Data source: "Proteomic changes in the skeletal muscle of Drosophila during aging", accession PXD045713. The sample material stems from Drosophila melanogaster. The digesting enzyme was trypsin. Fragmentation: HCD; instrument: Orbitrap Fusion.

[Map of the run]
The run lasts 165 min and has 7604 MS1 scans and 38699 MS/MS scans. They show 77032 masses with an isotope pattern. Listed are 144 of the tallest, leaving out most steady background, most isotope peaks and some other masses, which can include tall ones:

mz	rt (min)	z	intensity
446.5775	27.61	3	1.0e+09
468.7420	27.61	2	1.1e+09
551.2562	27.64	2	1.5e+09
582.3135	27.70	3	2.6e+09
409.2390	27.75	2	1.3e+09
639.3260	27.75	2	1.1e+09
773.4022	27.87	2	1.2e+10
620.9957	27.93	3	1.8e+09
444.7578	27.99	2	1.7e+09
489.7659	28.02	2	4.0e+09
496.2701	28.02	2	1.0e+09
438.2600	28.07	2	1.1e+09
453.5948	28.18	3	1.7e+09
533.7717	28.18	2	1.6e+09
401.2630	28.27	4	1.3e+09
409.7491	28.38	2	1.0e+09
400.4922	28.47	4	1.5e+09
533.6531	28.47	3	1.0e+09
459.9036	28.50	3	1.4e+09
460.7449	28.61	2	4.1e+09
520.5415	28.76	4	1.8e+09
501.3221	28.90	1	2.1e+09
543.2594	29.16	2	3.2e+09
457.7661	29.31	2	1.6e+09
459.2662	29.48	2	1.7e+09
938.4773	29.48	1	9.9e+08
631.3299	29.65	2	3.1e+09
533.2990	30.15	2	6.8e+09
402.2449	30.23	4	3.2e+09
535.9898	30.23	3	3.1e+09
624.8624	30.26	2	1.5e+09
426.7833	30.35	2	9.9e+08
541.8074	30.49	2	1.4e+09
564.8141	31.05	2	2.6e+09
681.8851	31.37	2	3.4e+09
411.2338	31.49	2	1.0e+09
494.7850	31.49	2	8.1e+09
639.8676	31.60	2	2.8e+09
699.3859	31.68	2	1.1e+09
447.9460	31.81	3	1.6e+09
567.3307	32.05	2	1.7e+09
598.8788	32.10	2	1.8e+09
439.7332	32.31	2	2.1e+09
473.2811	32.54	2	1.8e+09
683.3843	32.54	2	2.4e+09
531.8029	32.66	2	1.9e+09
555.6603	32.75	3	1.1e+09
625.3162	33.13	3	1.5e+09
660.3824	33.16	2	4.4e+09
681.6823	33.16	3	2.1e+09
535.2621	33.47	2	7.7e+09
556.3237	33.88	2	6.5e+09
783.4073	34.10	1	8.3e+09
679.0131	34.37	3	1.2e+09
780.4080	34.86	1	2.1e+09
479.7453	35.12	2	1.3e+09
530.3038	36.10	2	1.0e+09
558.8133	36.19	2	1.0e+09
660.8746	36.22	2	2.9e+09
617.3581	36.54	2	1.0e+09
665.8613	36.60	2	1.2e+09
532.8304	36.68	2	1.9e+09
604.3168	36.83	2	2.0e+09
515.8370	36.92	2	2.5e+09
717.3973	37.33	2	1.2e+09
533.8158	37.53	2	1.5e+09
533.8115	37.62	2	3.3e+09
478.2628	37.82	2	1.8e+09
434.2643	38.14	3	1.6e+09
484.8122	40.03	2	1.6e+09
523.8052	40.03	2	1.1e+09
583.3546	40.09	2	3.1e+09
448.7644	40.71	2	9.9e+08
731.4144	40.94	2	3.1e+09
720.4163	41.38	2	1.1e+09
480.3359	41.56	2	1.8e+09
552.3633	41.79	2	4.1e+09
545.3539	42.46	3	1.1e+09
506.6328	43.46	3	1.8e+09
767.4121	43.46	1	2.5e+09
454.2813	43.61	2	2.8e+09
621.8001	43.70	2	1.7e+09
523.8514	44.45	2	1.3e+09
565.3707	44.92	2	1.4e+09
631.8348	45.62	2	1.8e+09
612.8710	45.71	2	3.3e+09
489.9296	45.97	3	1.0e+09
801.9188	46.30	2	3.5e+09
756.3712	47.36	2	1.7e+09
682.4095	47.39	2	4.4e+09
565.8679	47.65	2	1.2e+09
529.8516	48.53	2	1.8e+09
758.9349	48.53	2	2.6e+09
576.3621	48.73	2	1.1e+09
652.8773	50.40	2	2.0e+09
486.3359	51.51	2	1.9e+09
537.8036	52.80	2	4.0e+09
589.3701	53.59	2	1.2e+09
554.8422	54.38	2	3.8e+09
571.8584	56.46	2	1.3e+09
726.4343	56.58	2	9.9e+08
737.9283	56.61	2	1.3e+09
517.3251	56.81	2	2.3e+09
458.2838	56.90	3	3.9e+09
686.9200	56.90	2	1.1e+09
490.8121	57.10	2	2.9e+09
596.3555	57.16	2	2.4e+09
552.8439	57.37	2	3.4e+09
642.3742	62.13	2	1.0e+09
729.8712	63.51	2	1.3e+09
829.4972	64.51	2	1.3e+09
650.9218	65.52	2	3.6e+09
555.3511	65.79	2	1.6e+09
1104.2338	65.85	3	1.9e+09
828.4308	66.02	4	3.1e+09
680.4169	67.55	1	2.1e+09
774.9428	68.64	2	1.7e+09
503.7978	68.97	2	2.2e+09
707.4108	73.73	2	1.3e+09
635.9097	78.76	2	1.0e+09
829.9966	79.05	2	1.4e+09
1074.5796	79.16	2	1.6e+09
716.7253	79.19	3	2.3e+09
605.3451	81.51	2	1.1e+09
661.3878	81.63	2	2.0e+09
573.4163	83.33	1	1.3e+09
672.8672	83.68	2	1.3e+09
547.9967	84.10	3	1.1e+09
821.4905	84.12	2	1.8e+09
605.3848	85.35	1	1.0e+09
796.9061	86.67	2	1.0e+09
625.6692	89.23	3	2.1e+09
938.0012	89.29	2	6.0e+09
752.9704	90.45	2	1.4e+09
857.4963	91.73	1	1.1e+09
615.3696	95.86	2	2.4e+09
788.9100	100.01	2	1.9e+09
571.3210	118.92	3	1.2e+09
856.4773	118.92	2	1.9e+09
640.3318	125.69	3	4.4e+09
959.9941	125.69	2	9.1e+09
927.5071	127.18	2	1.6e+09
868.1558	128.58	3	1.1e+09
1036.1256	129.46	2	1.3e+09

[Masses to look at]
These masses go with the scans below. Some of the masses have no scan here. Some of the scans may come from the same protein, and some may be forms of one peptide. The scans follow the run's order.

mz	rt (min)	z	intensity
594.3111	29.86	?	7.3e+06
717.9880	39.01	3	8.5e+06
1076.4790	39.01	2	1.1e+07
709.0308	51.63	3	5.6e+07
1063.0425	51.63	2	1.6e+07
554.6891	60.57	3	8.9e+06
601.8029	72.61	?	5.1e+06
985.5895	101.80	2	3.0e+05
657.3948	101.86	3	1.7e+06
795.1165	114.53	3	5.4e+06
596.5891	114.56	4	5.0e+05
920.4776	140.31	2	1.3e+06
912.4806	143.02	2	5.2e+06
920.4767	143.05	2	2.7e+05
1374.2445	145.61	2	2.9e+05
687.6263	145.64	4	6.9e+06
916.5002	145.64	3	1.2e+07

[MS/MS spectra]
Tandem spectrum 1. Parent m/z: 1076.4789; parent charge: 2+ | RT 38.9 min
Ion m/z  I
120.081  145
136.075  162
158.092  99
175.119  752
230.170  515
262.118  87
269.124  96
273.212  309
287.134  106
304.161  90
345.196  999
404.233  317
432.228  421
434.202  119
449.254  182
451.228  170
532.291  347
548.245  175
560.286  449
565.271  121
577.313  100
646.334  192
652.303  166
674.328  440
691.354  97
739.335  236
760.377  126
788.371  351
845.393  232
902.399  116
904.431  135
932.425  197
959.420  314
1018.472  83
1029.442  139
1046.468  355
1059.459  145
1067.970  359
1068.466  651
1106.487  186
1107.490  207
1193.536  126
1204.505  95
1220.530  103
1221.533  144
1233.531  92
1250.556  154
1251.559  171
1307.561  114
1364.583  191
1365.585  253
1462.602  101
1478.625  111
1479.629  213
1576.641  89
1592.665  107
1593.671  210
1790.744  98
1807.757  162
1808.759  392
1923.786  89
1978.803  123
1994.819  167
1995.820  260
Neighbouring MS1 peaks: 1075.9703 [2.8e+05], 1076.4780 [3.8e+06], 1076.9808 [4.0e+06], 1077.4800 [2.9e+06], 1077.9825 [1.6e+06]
Putative peptide: [TMT6plex]-DSQNNGSNFGYSSNFER
ID confidence: confident, 99%
From: Eukaryotic initiation factor 4B (eIF4B, Q7PLL3)
Fragment ions:
| m/z | ion |
|---|---|
| 120.081 | imm. F |
| 136.075 | imm. Y |
| 158.092 | y1-17 |
| 175.119 | y1 |
| 230.170 | intact tag |
| 262.118 | NF internal |
| 287.134 | y2-17 |
| 304.161 | y2 |
| 345.196 | b1 |
| 404.233 | a2 |
| 432.228 | b2 |
| 434.202 | y3-17 |
| 451.228 | y3 |
| 532.291 | a3 |
| 548.245 | y4-17 |
| 560.286 | b3 |
| 565.271 | y4 |
| 646.334 | a4 |
| 652.303 | y5 |
| 674.328 | b4 |
| 739.335 | y6 |
| 760.377 | a5 |
| 788.371 | b5 |
| 845.393 | b6 |
| 902.399 | y7 |
| 904.431 | a7 |
| 932.425 | b7 |
| 959.420 | y8 |
| 1018.472 | a8 |
| 1029.442 | b8-17 |
| 1046.468 | b8 |
| 1067.970 | precursor-17^2 |
| 1068.466 | precursor-17^2 13C |
| 1106.487 | y9 |
| 1107.490 | y9 13C |
| 1193.536 | b9 |
| 1220.530 | y10 |
| 1221.533 | y10 13C |
| 1233.531 | b10-17 |
| 1250.556 | b10 |
| 1251.559 | b10 13C |
| 1307.561 | y11 |
| 1364.583 | y12 |
| 1365.585 | y12 13C |
| 1478.625 | y13 |
| 1592.665 | y14 |
| 1790.744 | y16-17 |
| 1807.757 | y16 |

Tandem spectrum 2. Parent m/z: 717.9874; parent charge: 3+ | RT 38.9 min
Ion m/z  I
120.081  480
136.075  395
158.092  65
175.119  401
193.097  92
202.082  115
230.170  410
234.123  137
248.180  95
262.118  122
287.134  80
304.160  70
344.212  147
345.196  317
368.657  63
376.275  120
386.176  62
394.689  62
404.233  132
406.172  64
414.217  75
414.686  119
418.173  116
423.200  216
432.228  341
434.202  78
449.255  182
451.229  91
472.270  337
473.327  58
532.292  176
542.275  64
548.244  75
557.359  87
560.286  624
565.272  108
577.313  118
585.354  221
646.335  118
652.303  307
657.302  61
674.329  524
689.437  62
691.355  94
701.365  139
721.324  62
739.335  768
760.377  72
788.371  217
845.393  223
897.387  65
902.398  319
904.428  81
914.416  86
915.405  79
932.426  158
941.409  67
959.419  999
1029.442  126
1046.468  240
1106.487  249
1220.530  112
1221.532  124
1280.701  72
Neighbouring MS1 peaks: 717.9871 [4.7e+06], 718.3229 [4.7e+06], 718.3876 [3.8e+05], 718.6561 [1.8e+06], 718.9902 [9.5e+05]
The same neutral mass as scan 1, at another charge and at about the same time. Recurring here: scan 1's y3, y4, y5, y6, y7, y8, y9 and y10.
Putative peptide: [TMT6plex]-DSQNNGSNFGYSSNFER
ID confidence: confident, 99%
From: Eukaryotic initiation factor 4B (eIF4B, Q7PLL3)
Fragment ions:
| m/z | ion |
|---|---|
| 120.081 | imm. F |
| 136.075 | imm. Y |
| 158.092 | y1-17 |
| 175.119 | y1 |
| 202.082 | SN internal |
| 230.170 | intact tag |
| 234.123 | NF-28 internal |
| 262.118 | NF internal |
| 287.134 | y2-17 |
| 304.160 | y2 |
| 345.196 | b1 |
| 404.233 | a2 |
| 406.172 | GSNF internal |
| 414.217 | b2-18 |
| 432.228 | b2 |
| 434.202 | y3-17 |
| 451.229 | y3 |
| 532.292 | a3 |
| 542.275 | b3-18 |
| 548.244 | y4-17 |
| 560.286 | b3 |
| 565.272 | y4 |
| 646.335 | a4 |
| 652.303 | y5 |
| 657.302 | b4-17 |
| 674.329 | b4 |
| 721.324 | y6-18 |
| 739.335 | y6 |
| 760.377 | a5 |
| 788.371 | b5 |
| 845.393 | b6 |
| 902.398 | y7 |
| 904.428 | a7 |
| 914.416 | b7-18 |
| 915.405 | b7-17 |
| 932.426 | b7 |
| 941.409 | y8-18 |
| 959.419 | y8 |
| 1029.442 | b8-17 |
| 1046.468 | b8 |
| 1106.487 | y9 |
| 1220.530 | y10 |
| 1221.532 | y10 13C |

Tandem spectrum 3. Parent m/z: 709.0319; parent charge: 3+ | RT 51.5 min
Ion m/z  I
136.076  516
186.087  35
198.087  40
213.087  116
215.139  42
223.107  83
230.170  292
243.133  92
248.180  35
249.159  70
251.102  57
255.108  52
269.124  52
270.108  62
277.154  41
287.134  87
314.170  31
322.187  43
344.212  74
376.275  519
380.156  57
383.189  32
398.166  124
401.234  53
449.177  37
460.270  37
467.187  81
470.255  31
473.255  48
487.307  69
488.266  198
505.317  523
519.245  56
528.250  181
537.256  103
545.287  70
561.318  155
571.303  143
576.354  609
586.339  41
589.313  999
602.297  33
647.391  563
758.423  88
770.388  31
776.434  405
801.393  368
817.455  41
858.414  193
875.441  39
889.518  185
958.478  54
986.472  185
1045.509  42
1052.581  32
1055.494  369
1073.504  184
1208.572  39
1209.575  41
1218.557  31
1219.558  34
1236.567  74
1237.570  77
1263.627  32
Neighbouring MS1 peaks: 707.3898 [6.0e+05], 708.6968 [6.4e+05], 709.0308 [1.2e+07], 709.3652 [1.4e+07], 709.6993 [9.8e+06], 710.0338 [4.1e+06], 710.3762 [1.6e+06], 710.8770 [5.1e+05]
Putative peptide: [TMT6plex]-NGSTPDGQSYLEAAEK[TMT6plex]
ID confidence: confident, 99%
From: RE44624p (BcDNA:RE44624, Q8MYY7)
Fragment ions:
| m/z | ion |
|---|---|
| 136.076 | imm. Y |
| 186.087 | GQ internal |
| 213.087 | PD internal |
| 215.139 | LE-28 internal |
| 223.107 | SY-28 internal |
| 230.170 | intact tag |
| 243.133 | LE internal |
| 249.159 | YL-28 internal |
| 251.102 | SY internal |
| 270.108 | PDG internal |
| 277.154 | YL internal |
| 314.170 | LEA internal |
| 344.212 | b1 |
| 376.275 | y1 |
| 398.166 | PDGQ internal |
| 401.234 | b2 |
| 460.270 | a3 |
| 470.255 | b3-18 |
| 487.307 | y2-18 |
| 488.266 | b3 |
| 505.317 | y2 |
| 561.318 | a4 |
| 571.303 | b4-18 |
| 576.354 | y3 |
| 589.313 | b4 |
| 647.391 | y4 |
| 758.423 | y5-18 |
| 776.434 | y5 |
| 801.393 | b6 |
| 858.414 | b7 |
| 889.518 | y6 |
| 958.478 | a8 |
| 986.472 | b8 |
| 1045.509 | a9 |
| 1052.581 | y7 |
| 1055.494 | b9-18 |
| 1073.504 | b9 |
| 1208.572 | a10 |
| 1209.575 | a10 13C |
| 1218.557 | b10-18 |
| 1219.558 | b10-18 13C |
| 1236.567 | b10 |
| 1237.570 | b10 13C |

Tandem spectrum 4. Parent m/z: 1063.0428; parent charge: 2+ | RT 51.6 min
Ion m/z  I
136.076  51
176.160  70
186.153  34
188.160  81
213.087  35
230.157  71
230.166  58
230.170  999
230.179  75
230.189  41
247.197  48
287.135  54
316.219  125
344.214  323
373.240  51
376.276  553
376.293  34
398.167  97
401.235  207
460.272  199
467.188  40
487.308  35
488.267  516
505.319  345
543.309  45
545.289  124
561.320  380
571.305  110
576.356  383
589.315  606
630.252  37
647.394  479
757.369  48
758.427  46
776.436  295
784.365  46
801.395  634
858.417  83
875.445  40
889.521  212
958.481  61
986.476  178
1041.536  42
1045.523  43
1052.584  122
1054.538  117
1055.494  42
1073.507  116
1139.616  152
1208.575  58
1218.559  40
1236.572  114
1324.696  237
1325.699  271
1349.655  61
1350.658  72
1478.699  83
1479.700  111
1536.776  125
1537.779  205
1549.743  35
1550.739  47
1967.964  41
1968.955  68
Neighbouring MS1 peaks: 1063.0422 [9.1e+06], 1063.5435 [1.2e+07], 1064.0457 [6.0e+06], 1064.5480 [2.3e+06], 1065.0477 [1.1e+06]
Same neutral mass as scan 3, at another charge and at about the same time. The peaks in common include scan 3's b10, y1, y2, y3, y4, y5, y6 and y7.
Putative peptide: [TMT6plex]-NGSTPDGQSYLEAAEK[TMT6plex]
ID confidence: confident, 99%
From: RE44624p (BcDNA:RE44624, Q8MYY7)
Fragment ions:
| m/z | ion |
|---|---|
| 136.076 | imm. Y |
| 213.087 | PD internal |
| 230.170 | intact tag |
| 316.219 | a1 |
| 344.214 | b1 |
| 373.240 | a2 |
| 376.276 | y1 |
| 398.167 | PDGQ internal |
| 401.235 | b2 |
| 460.272 | a3 |
| 487.308 | y2-18 |
| 488.267 | b3 |
| 505.319 | y2 |
| 561.320 | a4 |
| 571.305 | b4-18 |
| 576.356 | y3 |
| 589.315 | b4 |
| 647.394 | y4 |
| 758.427 | y5-18 |
| 776.436 | y5 |
| 784.365 | b6-17 |
| 801.395 | b6 |
| 858.417 | b7 |
| 889.521 | y6 |
| 958.481 | a8 |
| 986.476 | b8 |
| 1052.584 | y7 |
| 1054.538 | precursor-17^2 |
| 1055.494 | b9-18 |
| 1073.507 | b9 |
| 1139.616 | y8 |
| 1208.575 | a10 |
| 1218.559 | b10-18 |
| 1236.572 | b10 |
| 1324.696 | y10 |
| 1325.699 | y10 13C |
| 1349.655 | b11 |
| 1350.658 | b11 13C |
| 1478.699 | b12 |
| 1479.700 | b12 13C |
| 1536.776 | y12 |
| 1537.779 | y12 13C |
| 1549.743 | b13 |
| 1550.739 | b13 13C |

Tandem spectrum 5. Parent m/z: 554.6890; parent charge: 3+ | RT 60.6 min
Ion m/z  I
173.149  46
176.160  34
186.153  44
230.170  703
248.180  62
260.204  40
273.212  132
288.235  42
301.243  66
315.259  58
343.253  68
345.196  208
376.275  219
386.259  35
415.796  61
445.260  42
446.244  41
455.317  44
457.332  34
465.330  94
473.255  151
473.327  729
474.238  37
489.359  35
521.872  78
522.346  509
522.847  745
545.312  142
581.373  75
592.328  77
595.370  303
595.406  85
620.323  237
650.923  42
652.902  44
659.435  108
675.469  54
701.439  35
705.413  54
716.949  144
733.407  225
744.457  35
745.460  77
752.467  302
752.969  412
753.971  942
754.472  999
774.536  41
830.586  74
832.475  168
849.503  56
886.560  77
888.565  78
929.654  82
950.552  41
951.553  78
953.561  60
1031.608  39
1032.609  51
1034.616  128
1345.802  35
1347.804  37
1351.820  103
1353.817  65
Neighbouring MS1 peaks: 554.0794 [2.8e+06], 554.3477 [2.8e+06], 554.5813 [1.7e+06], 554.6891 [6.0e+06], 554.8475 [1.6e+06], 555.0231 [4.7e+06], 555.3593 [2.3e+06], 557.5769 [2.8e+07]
Putative peptide: [TMT6plex]-DQFIVK[TMT6plex]PK[TMT6plex]
ID confidence: confident, 99%
From: Ubiquinol-cytochrome c reductase complex assembly factor 1 (Uqcc1, Q9VRZ7)
Fragment ions:
| m/z | ion |
|---|---|
| 230.170 | intact tag |
| 345.196 | b1 |
| 376.275 | y1 |
| 415.796 | y3^2 |
| 445.260 | a2 |
| 455.317 | y2-18 |
| 465.330 | y4^2 |
| 473.255 | b2 |
| 473.327 | y2 |
| 521.872 | y5^2 |
| 592.328 | a3 |
| 595.370 | b6^2 |
| 595.406 | y6^2 |
| 620.323 | b3 |
| 650.923 | y7-17^2 |
| 659.435 | y7^2 |
| 705.413 | a4 |
| 733.407 | b4 |
| 830.586 | y3 |
| 832.475 | b5 |
| 929.654 | y4 |

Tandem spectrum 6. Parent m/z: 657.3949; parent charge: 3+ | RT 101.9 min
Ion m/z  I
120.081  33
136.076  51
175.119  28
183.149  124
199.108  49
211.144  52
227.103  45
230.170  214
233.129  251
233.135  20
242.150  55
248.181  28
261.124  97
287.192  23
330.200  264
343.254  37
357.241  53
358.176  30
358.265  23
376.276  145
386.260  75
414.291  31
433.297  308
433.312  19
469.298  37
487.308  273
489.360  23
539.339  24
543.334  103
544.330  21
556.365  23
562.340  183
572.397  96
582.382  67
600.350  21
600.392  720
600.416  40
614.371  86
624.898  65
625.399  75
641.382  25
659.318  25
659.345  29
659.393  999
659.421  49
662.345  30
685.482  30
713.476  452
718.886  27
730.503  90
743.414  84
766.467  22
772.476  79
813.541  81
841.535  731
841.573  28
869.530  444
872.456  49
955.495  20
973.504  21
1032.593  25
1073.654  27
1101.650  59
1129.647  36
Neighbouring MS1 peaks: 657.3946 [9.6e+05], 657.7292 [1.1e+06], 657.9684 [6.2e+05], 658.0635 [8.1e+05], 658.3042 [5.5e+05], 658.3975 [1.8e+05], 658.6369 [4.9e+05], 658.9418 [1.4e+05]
Putative peptide: [TMT6plex]-GVTILQPYPLPEGK[TMT6plex]
ID confidence: confident, 99%
From: Mediator of RNA polymerase II transcription subunit 20 (MED20, P91641)
Fragment ions:
| m/z | ion |
|---|---|
| 136.076 | imm. Y |
| 183.149 | PL-28 internal |
| 199.108 | PE-28 internal |
| 211.144 | PL internal |
| 227.103 | PE internal |
| 230.170 | intact tag |
| 233.129 | PY-28 internal |
| 242.150 | LQ internal |
| 261.124 | PY internal |
| 287.192 | b1 |
| 330.200 | y4^2 |
| 358.176 | PYP internal |
| 358.265 | a2 |
| 376.276 | y1 |
| 386.260 | b2 |
| 433.297 | y2 |
| 469.298 | b3-18 |
| 487.308 | b3 |
| 544.330 | y3-18 |
| 562.340 | y3 |
| 572.397 | a4 |
| 582.382 | b4-18 |
| 600.392 | b4 |
| 641.382 | y4-18 |
| 659.393 | y4 |
| 685.482 | a5 |
| 713.476 | b5 |
| 772.476 | y5 |
| 813.541 | a6 |
| 841.535 | b6 |
| 869.530 | y6 |
| 1032.593 | y7 |
| 1073.654 | a8 |
| 1101.650 | b8 |
| 1129.647 | y8 |

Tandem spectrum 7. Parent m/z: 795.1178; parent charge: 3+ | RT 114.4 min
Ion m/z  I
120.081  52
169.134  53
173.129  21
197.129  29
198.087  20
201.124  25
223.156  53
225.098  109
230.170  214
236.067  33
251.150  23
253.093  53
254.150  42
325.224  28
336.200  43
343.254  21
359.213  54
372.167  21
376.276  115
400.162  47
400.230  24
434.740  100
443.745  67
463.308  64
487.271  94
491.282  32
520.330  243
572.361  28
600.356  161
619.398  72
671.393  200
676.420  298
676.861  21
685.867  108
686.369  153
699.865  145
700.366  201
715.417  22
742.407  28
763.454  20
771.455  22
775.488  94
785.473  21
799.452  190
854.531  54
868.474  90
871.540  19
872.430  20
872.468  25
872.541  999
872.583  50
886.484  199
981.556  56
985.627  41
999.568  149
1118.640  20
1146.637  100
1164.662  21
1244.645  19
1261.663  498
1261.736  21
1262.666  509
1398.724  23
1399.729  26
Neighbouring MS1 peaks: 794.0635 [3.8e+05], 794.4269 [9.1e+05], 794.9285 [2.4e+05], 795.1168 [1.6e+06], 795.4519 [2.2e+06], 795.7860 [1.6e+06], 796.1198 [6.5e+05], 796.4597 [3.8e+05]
Putative peptide: [TMT6plex]-EQLAQSLFDHIPVGVGSK[TMT6plex]
ID confidence: confident, 99%
From: RNA-splicing ligase RtcB homolog (RtcB, Q9VIW7)
Fragment ions:
| m/z | ion |
|---|---|
| 120.081 | imm. F |
| 169.134 | PV-28 internal |
| 173.129 | SL-28 internal |
| 197.129 | PV internal |
| 201.124 | SL internal |
| 223.156 | y2-18^2 |
| 225.098 | DH-28 internal |
| 230.170 | intact tag |
| 251.150 | HI internal |
| 253.093 | DH internal |
| 254.150 | PVG internal |
| 359.213 | b1 |
| 376.276 | y1 |
| 400.162 | FDH internal |
| 463.308 | y2 |
| 487.271 | b2 |
| 520.330 | y3 |
| 572.361 | a3 |
| 600.356 | b3 |
| 619.398 | y4 |
| 671.393 | b4 |
| 676.420 | y5 |
| 699.865 | b10^2 |
| 700.366 | b10^2 13C |
| 771.455 | a5 |
| 775.488 | y6 |
| 799.452 | b5 |
| 854.531 | y7-18 |
| 868.474 | b6-18 |
| 872.541 | y7 |
| 886.484 | b6 |
| 981.556 | b7-18 |
| 985.627 | y8 |
| 999.568 | b7 |
| 1118.640 | a8 |
| 1146.637 | b8 |
| 1244.645 | b9-17 |
| 1261.663 | b9 |
| 1262.666 | b9 13C |
| 1398.724 | b10 |
| 1399.729 | b10 13C |

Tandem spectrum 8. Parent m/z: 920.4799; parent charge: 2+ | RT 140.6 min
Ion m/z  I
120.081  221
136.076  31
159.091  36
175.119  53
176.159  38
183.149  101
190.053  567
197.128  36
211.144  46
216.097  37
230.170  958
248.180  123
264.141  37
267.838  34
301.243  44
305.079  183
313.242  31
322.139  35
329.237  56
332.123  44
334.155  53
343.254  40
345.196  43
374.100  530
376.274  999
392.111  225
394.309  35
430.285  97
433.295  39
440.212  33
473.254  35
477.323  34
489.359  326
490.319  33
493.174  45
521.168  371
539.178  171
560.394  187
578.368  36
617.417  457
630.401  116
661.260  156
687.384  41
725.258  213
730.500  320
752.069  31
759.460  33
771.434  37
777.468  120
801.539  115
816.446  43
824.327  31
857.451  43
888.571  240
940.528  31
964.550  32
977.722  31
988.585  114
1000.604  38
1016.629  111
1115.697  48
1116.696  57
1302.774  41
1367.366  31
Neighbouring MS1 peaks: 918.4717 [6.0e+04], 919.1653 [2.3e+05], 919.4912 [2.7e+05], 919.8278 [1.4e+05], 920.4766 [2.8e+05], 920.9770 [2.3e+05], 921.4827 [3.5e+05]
Putative peptide: [Acetyl]-M[Oxidation]DSFWVQSAIGAIK[TMT6plex]
ID confidence: confident, 99%
From: long-chain-fatty-acid--CoA ligase (Acsl, A0A0B4KFE4)
Fragment ions:
| m/z | ion |
|---|---|
| 120.081 | imm. F |
| 159.091 | imm. W |
| 190.053 | b1 |
| 216.097 | QS internal |
| 230.170 | intact tag |
| 305.079 | b2 |
| 334.155 | FW internal |
| 374.100 | b3-18 |
| 376.274 | y1 |
| 392.111 | b3 |
| 489.359 | y2 |
| 521.168 | b4-18 |
| 539.178 | b4 |
| 560.394 | y3 |
| 617.417 | y4 |
| 661.260 | b5-64 |
| 725.258 | b5 |
| 730.500 | y5 |
| 801.539 | y6 |
| 824.327 | b6 |
| 888.571 | y7 |
| 1016.629 | y8 |
| 1115.697 | y9 |
| 1116.696 | y9 13C |

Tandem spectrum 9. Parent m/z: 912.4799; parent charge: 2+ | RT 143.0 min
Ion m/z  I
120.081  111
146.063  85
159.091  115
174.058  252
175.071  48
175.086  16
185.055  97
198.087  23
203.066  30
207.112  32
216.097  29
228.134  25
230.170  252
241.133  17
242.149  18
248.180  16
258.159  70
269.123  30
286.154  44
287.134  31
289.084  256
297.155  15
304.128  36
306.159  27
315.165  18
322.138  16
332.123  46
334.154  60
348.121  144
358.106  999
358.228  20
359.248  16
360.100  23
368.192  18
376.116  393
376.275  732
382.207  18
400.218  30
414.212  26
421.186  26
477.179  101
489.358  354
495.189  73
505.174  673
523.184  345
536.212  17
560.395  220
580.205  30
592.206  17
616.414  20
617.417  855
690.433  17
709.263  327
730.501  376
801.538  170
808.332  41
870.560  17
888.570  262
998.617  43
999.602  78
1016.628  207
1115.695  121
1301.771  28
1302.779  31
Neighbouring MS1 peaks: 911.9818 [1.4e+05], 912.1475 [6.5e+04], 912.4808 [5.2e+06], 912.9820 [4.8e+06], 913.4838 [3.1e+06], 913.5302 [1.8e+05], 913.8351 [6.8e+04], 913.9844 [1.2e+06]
Against scan 8, this peptide measures about 16.00 Da lighter. Recurring here: scan 8's y2, y3, y4, y5, y6, y7, y8 and y9. Shifted by that mass: that scan's b1 to 174.058, b2 to 289.084, b3 to 376.116, b4 to 523.184, b5 to 709.263.
Putative peptide: [Acetyl]-MDSFWVQSAIGAIK[TMT6plex]
ID confidence: confident, 99%
From: long-chain-fatty-acid--CoA ligase (Acsl, A0A0B4KFE4)
Fragment ions:
| m/z | ion |
|---|---|
| 120.081 | imm. F |
| 146.063 | a1 |
| 159.091 | imm. W |
| 174.058 | b1 |
| 175.071 | DS-28 internal |
| 185.055 | DS-18 internal |
| 198.087 | QS-18 internal |
| 203.066 | DS internal |
| 216.097 | QS internal |
| 228.134 | VQ internal |
| 230.170 | intact tag |
| 242.149 | AIG internal |
| 258.159 | WV-28 internal |
| 269.123 | QSA-18 internal |
| 286.154 | WV internal |
| 287.134 | QSA internal |
| 289.084 | b2 |
| 297.155 | VQS-18 internal |
| 306.159 | FW-28 internal |
| 315.165 | VQS internal |
| 334.154 | FW internal |
| 348.121 | a3 |
| 358.106 | b3-18 |
| 359.248 | y1-17 |
| 376.116 | b3 |
| 376.275 | y1 |
| 400.218 | QSAI internal |
| 414.212 | WVQ internal |
| 421.186 | SFW internal |
| 489.358 | y2 |
| 495.189 | a4 |
| 505.174 | b4-18 |
| 523.184 | b4 |
| 536.212 | DSFW internal |
| 560.395 | y3 |
| 617.417 | y4 |
| 709.263 | b5 |
| 730.501 | y5 |
| 801.538 | y6 |
| 808.332 | b6 |
| 870.560 | y7-18 |
| 888.570 | y7 |
| 998.617 | y8-18 |
| 999.602 | y8-17 |
| 1016.628 | y8 |
| 1115.695 | y9 |
| 1301.771 | y10 |
| 1302.779 | y10 13C |

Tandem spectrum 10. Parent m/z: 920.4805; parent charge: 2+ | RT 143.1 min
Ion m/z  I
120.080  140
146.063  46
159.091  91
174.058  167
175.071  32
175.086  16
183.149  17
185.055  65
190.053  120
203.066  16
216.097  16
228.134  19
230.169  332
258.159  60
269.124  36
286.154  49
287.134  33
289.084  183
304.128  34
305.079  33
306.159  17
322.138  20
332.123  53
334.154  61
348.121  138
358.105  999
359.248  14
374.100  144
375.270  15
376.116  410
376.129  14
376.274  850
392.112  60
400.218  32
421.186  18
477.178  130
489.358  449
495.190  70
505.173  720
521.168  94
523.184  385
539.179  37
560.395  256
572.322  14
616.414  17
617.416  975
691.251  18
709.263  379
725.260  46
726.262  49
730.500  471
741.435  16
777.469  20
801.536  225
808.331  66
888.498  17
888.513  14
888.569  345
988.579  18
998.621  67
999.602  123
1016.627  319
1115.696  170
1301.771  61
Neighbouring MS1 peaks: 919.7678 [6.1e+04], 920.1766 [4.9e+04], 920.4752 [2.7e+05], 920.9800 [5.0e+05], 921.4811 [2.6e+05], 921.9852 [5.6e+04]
Same precursor as scan 8, but 2 min later. The peaks in common include that scan's y2, y3, y4, y5, y6, y7, y8 and y9.
Putative peptide: [Acetyl]-M[Oxidation]DSFWVQSAIGAIK[TMT6plex]
ID confidence: probable, 95%
From: long-chain-fatty-acid--CoA ligase (Acsl, A0A0B4KFE4)
Fragment ions:
| m/z | ion |
|---|---|
| 120.080 | imm. F |
| 159.091 | imm. W |
| 175.071 | DS-28 internal |
| 185.055 | DS-18 internal |
| 190.053 | b1 |
| 203.066 | DS internal |
| 216.097 | QS internal |
| 228.134 | VQ internal |
| 230.169 | intact tag |
| 258.159 | WV-28 internal |
| 269.124 | QSA-18 internal |
| 286.154 | WV internal |
| 287.134 | QSA internal |
| 305.079 | b2 |
| 306.159 | FW-28 internal |
| 334.154 | FW internal |
| 359.248 | y1-17 |
| 374.100 | b3-18 |
| 376.274 | y1 |
| 392.112 | b3 |
| 400.218 | QSAI internal |
| 421.186 | SFW internal |
| 489.358 | y2 |
| 521.168 | b4-18 |
| 539.179 | b4 |
| 560.395 | y3 |
| 617.416 | y4 |
| 725.260 | b5 |
| 730.500 | y5 |
| 801.536 | y6 |
| 888.569 | y7 |
| 998.621 | y8-18 |
| 999.602 | y8-17 |
| 1016.627 | y8 |
| 1115.696 | y9 |
| 1301.771 | y10 |

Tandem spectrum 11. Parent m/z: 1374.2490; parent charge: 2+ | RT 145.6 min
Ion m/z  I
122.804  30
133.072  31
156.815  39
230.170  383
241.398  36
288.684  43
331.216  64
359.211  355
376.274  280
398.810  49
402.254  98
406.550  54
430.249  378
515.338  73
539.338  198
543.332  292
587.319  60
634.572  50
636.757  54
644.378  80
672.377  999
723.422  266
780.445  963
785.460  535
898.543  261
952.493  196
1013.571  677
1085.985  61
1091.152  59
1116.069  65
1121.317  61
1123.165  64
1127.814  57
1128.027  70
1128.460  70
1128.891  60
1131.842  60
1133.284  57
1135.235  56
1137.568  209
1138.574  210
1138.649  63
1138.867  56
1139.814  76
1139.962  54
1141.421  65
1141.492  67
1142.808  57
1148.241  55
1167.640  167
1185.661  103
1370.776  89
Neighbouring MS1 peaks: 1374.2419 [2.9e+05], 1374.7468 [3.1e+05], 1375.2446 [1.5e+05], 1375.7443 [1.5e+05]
Putative peptide: [TMT6plex]-EALELLDATLAQLANGDGPSYK[TMT6plex]
ID confidence: confident, 99%
From: GEO08281p1 (Dmel\CG8066, Q9VFI3)
Fragment ions:
| m/z | ion |
|---|---|
| 230.170 | intact tag |
| 331.216 | a1 |
| 359.211 | b1 |
| 376.274 | y1 |
| 402.254 | a2 |
| 430.249 | b2 |
| 515.338 | a3 |
| 539.338 | y2 |
| 543.332 | b3 |
| 644.378 | a4 |
| 672.377 | b4 |
| 723.422 | y4 |
| 780.445 | y5 |
| 785.460 | b5 |
| 898.543 | b6 |
| 952.493 | y7 |
| 1013.571 | b7 |
| 1137.568 | y9 |
| 1138.574 | y9 13C |
| 1167.640 | b9-18 |
| 1185.661 | b9 |

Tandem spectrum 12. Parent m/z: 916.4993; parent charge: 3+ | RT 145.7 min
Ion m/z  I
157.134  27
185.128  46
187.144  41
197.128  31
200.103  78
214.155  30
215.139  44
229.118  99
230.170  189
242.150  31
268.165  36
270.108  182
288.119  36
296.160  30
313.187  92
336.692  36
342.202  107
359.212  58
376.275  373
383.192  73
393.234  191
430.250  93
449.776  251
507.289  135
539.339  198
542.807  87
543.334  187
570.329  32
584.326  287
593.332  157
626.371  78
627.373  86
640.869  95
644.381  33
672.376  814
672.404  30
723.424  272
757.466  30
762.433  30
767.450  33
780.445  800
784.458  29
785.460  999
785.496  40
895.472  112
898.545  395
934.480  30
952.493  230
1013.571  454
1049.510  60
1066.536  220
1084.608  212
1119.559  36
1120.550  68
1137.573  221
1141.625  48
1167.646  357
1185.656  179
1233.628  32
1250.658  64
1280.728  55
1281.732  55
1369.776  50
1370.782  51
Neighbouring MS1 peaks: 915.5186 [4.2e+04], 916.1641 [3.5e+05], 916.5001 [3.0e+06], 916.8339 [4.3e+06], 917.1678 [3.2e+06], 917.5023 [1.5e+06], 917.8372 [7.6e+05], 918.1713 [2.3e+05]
Same neutral mass as scan 11, in a different charge state and at about the same time. Recurring here: that scan's b7, b9, y1, y2, y4, y5, y7 and y9.
Putative peptide: [TMT6plex]-EALELLDATLAQLANGDGPSYK[TMT6plex]
ID confidence: confident, 99%
From: GEO08281p1 (Dmel\CG8066, Q9VFI3)
Fragment ions:
| m/z | ion |
|---|---|
| 157.134 | AL-28 internal |
| 185.128 | AL internal |
| 187.144 | TL-28 internal |
| 197.128 | TL-18 internal |
| 200.103 | AQ internal |
| 214.155 | QL-28 internal |
| 215.139 | TL internal |
| 229.118 | LD internal |
| 230.170 | intact tag |
| 242.150 | QL internal |
| 270.108 | DGP internal |
| 288.119 | DAT internal |
| 313.187 | LAQ internal |
| 342.202 | LLD internal |
| 359.212 | b1 |
| 376.275 | y1 |
| 430.250 | b2 |
| 539.339 | y2 |
| 543.334 | b3 |
| 626.371 | y3 |
| 644.381 | a4 |
| 672.376 | b4 |
| 723.424 | y4 |
| 757.466 | a5 |
| 762.433 | y5-18 |
| 767.450 | b5-18 |
| 780.445 | y5 |
| 785.460 | b5 |
| 895.472 | y6 |
| 898.545 | b6 |
| 934.480 | y7-18 |
| 952.493 | y7 |
| 1013.571 | b7 |
| 1049.510 | y8-17 |
| 1066.536 | y8 |
| 1084.608 | b8 |
| 1119.559 | y9-18 |
| 1120.550 | y9-17 |
| 1137.573 | y9 |
| 1167.646 | b9-18 |
| 1185.656 | b9 |
| 1233.628 | y10-17 |
| 1250.658 | y10 |
| 1280.728 | b10-18 |
| 1281.732 | b10-18 13C |
| 1369.776 | b11 |
| 1370.782 | b11 13C |

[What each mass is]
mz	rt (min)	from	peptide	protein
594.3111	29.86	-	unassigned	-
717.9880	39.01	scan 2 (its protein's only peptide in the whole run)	[TMT6plex]-DSQNNGSNFGYSSNFER	eIF4B (rests on one peptide)
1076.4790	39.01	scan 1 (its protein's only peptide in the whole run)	[TMT6plex]-DSQNNGSNFGYSSNFER	eIF4B (rests on one peptide)
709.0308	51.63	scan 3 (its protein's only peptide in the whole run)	[TMT6plex]-NGSTPDGQSYLEAAEK[TMT6plex]	RE44624p (Q8MYY7) (rests on one peptide)
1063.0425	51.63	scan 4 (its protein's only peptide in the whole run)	[TMT6plex]-NGSTPDGQSYLEAAEK[TMT6plex]	RE44624p (Q8MYY7) (rests on one peptide)
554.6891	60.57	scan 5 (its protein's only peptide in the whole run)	[TMT6plex]-DQFIVK[TMT6plex]PK[TMT6plex]	Uqcc1 (rests on one peptide)
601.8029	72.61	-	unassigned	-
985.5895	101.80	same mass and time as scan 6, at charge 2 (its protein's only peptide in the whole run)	[TMT6plex]-GVTILQPYPLPEGK[TMT6plex]	MED20 (rests on one peptide)
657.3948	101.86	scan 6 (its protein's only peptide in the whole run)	[TMT6plex]-GVTILQPYPLPEGK[TMT6plex]	MED20 (rests on one peptide)
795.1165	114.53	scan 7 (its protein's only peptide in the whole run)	[TMT6plex]-EQLAQSLFDHIPVGVGSK[TMT6plex]	RtcB (rests on one peptide)
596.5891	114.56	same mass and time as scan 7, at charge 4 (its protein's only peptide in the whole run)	[TMT6plex]-EQLAQSLFDHIPVGVGSK[TMT6plex]	RtcB (rests on one peptide)
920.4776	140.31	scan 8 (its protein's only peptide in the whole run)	[Acetyl]-M[Oxidation]DSFWVQSAIGAIK[TMT6plex]	Acsl (rests on one peptide)
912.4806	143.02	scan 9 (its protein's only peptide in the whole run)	[Acetyl]-MDSFWVQSAIGAIK[TMT6plex]	Acsl (rests on one peptide)
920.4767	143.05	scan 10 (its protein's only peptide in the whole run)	[Acetyl]-M[Oxidation]DSFWVQSAIGAIK[TMT6plex]	Acsl (rests on one peptide)
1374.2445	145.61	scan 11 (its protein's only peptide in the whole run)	[TMT6plex]-EALELLDATLAQLANGDGPSYK[TMT6plex]	GEO08281p1 (Q9VFI3) (rests on one peptide)
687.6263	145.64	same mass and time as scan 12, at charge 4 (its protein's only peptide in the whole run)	[TMT6plex]-EALELLDATLAQLANGDGPSYK[TMT6plex]	GEO08281p1 (Q9VFI3) (rests on one peptide)
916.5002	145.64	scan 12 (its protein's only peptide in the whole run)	[TMT6plex]-EALELLDATLAQLANGDGPSYK[TMT6plex]	GEO08281p1 (Q9VFI3) (rests on one peptide)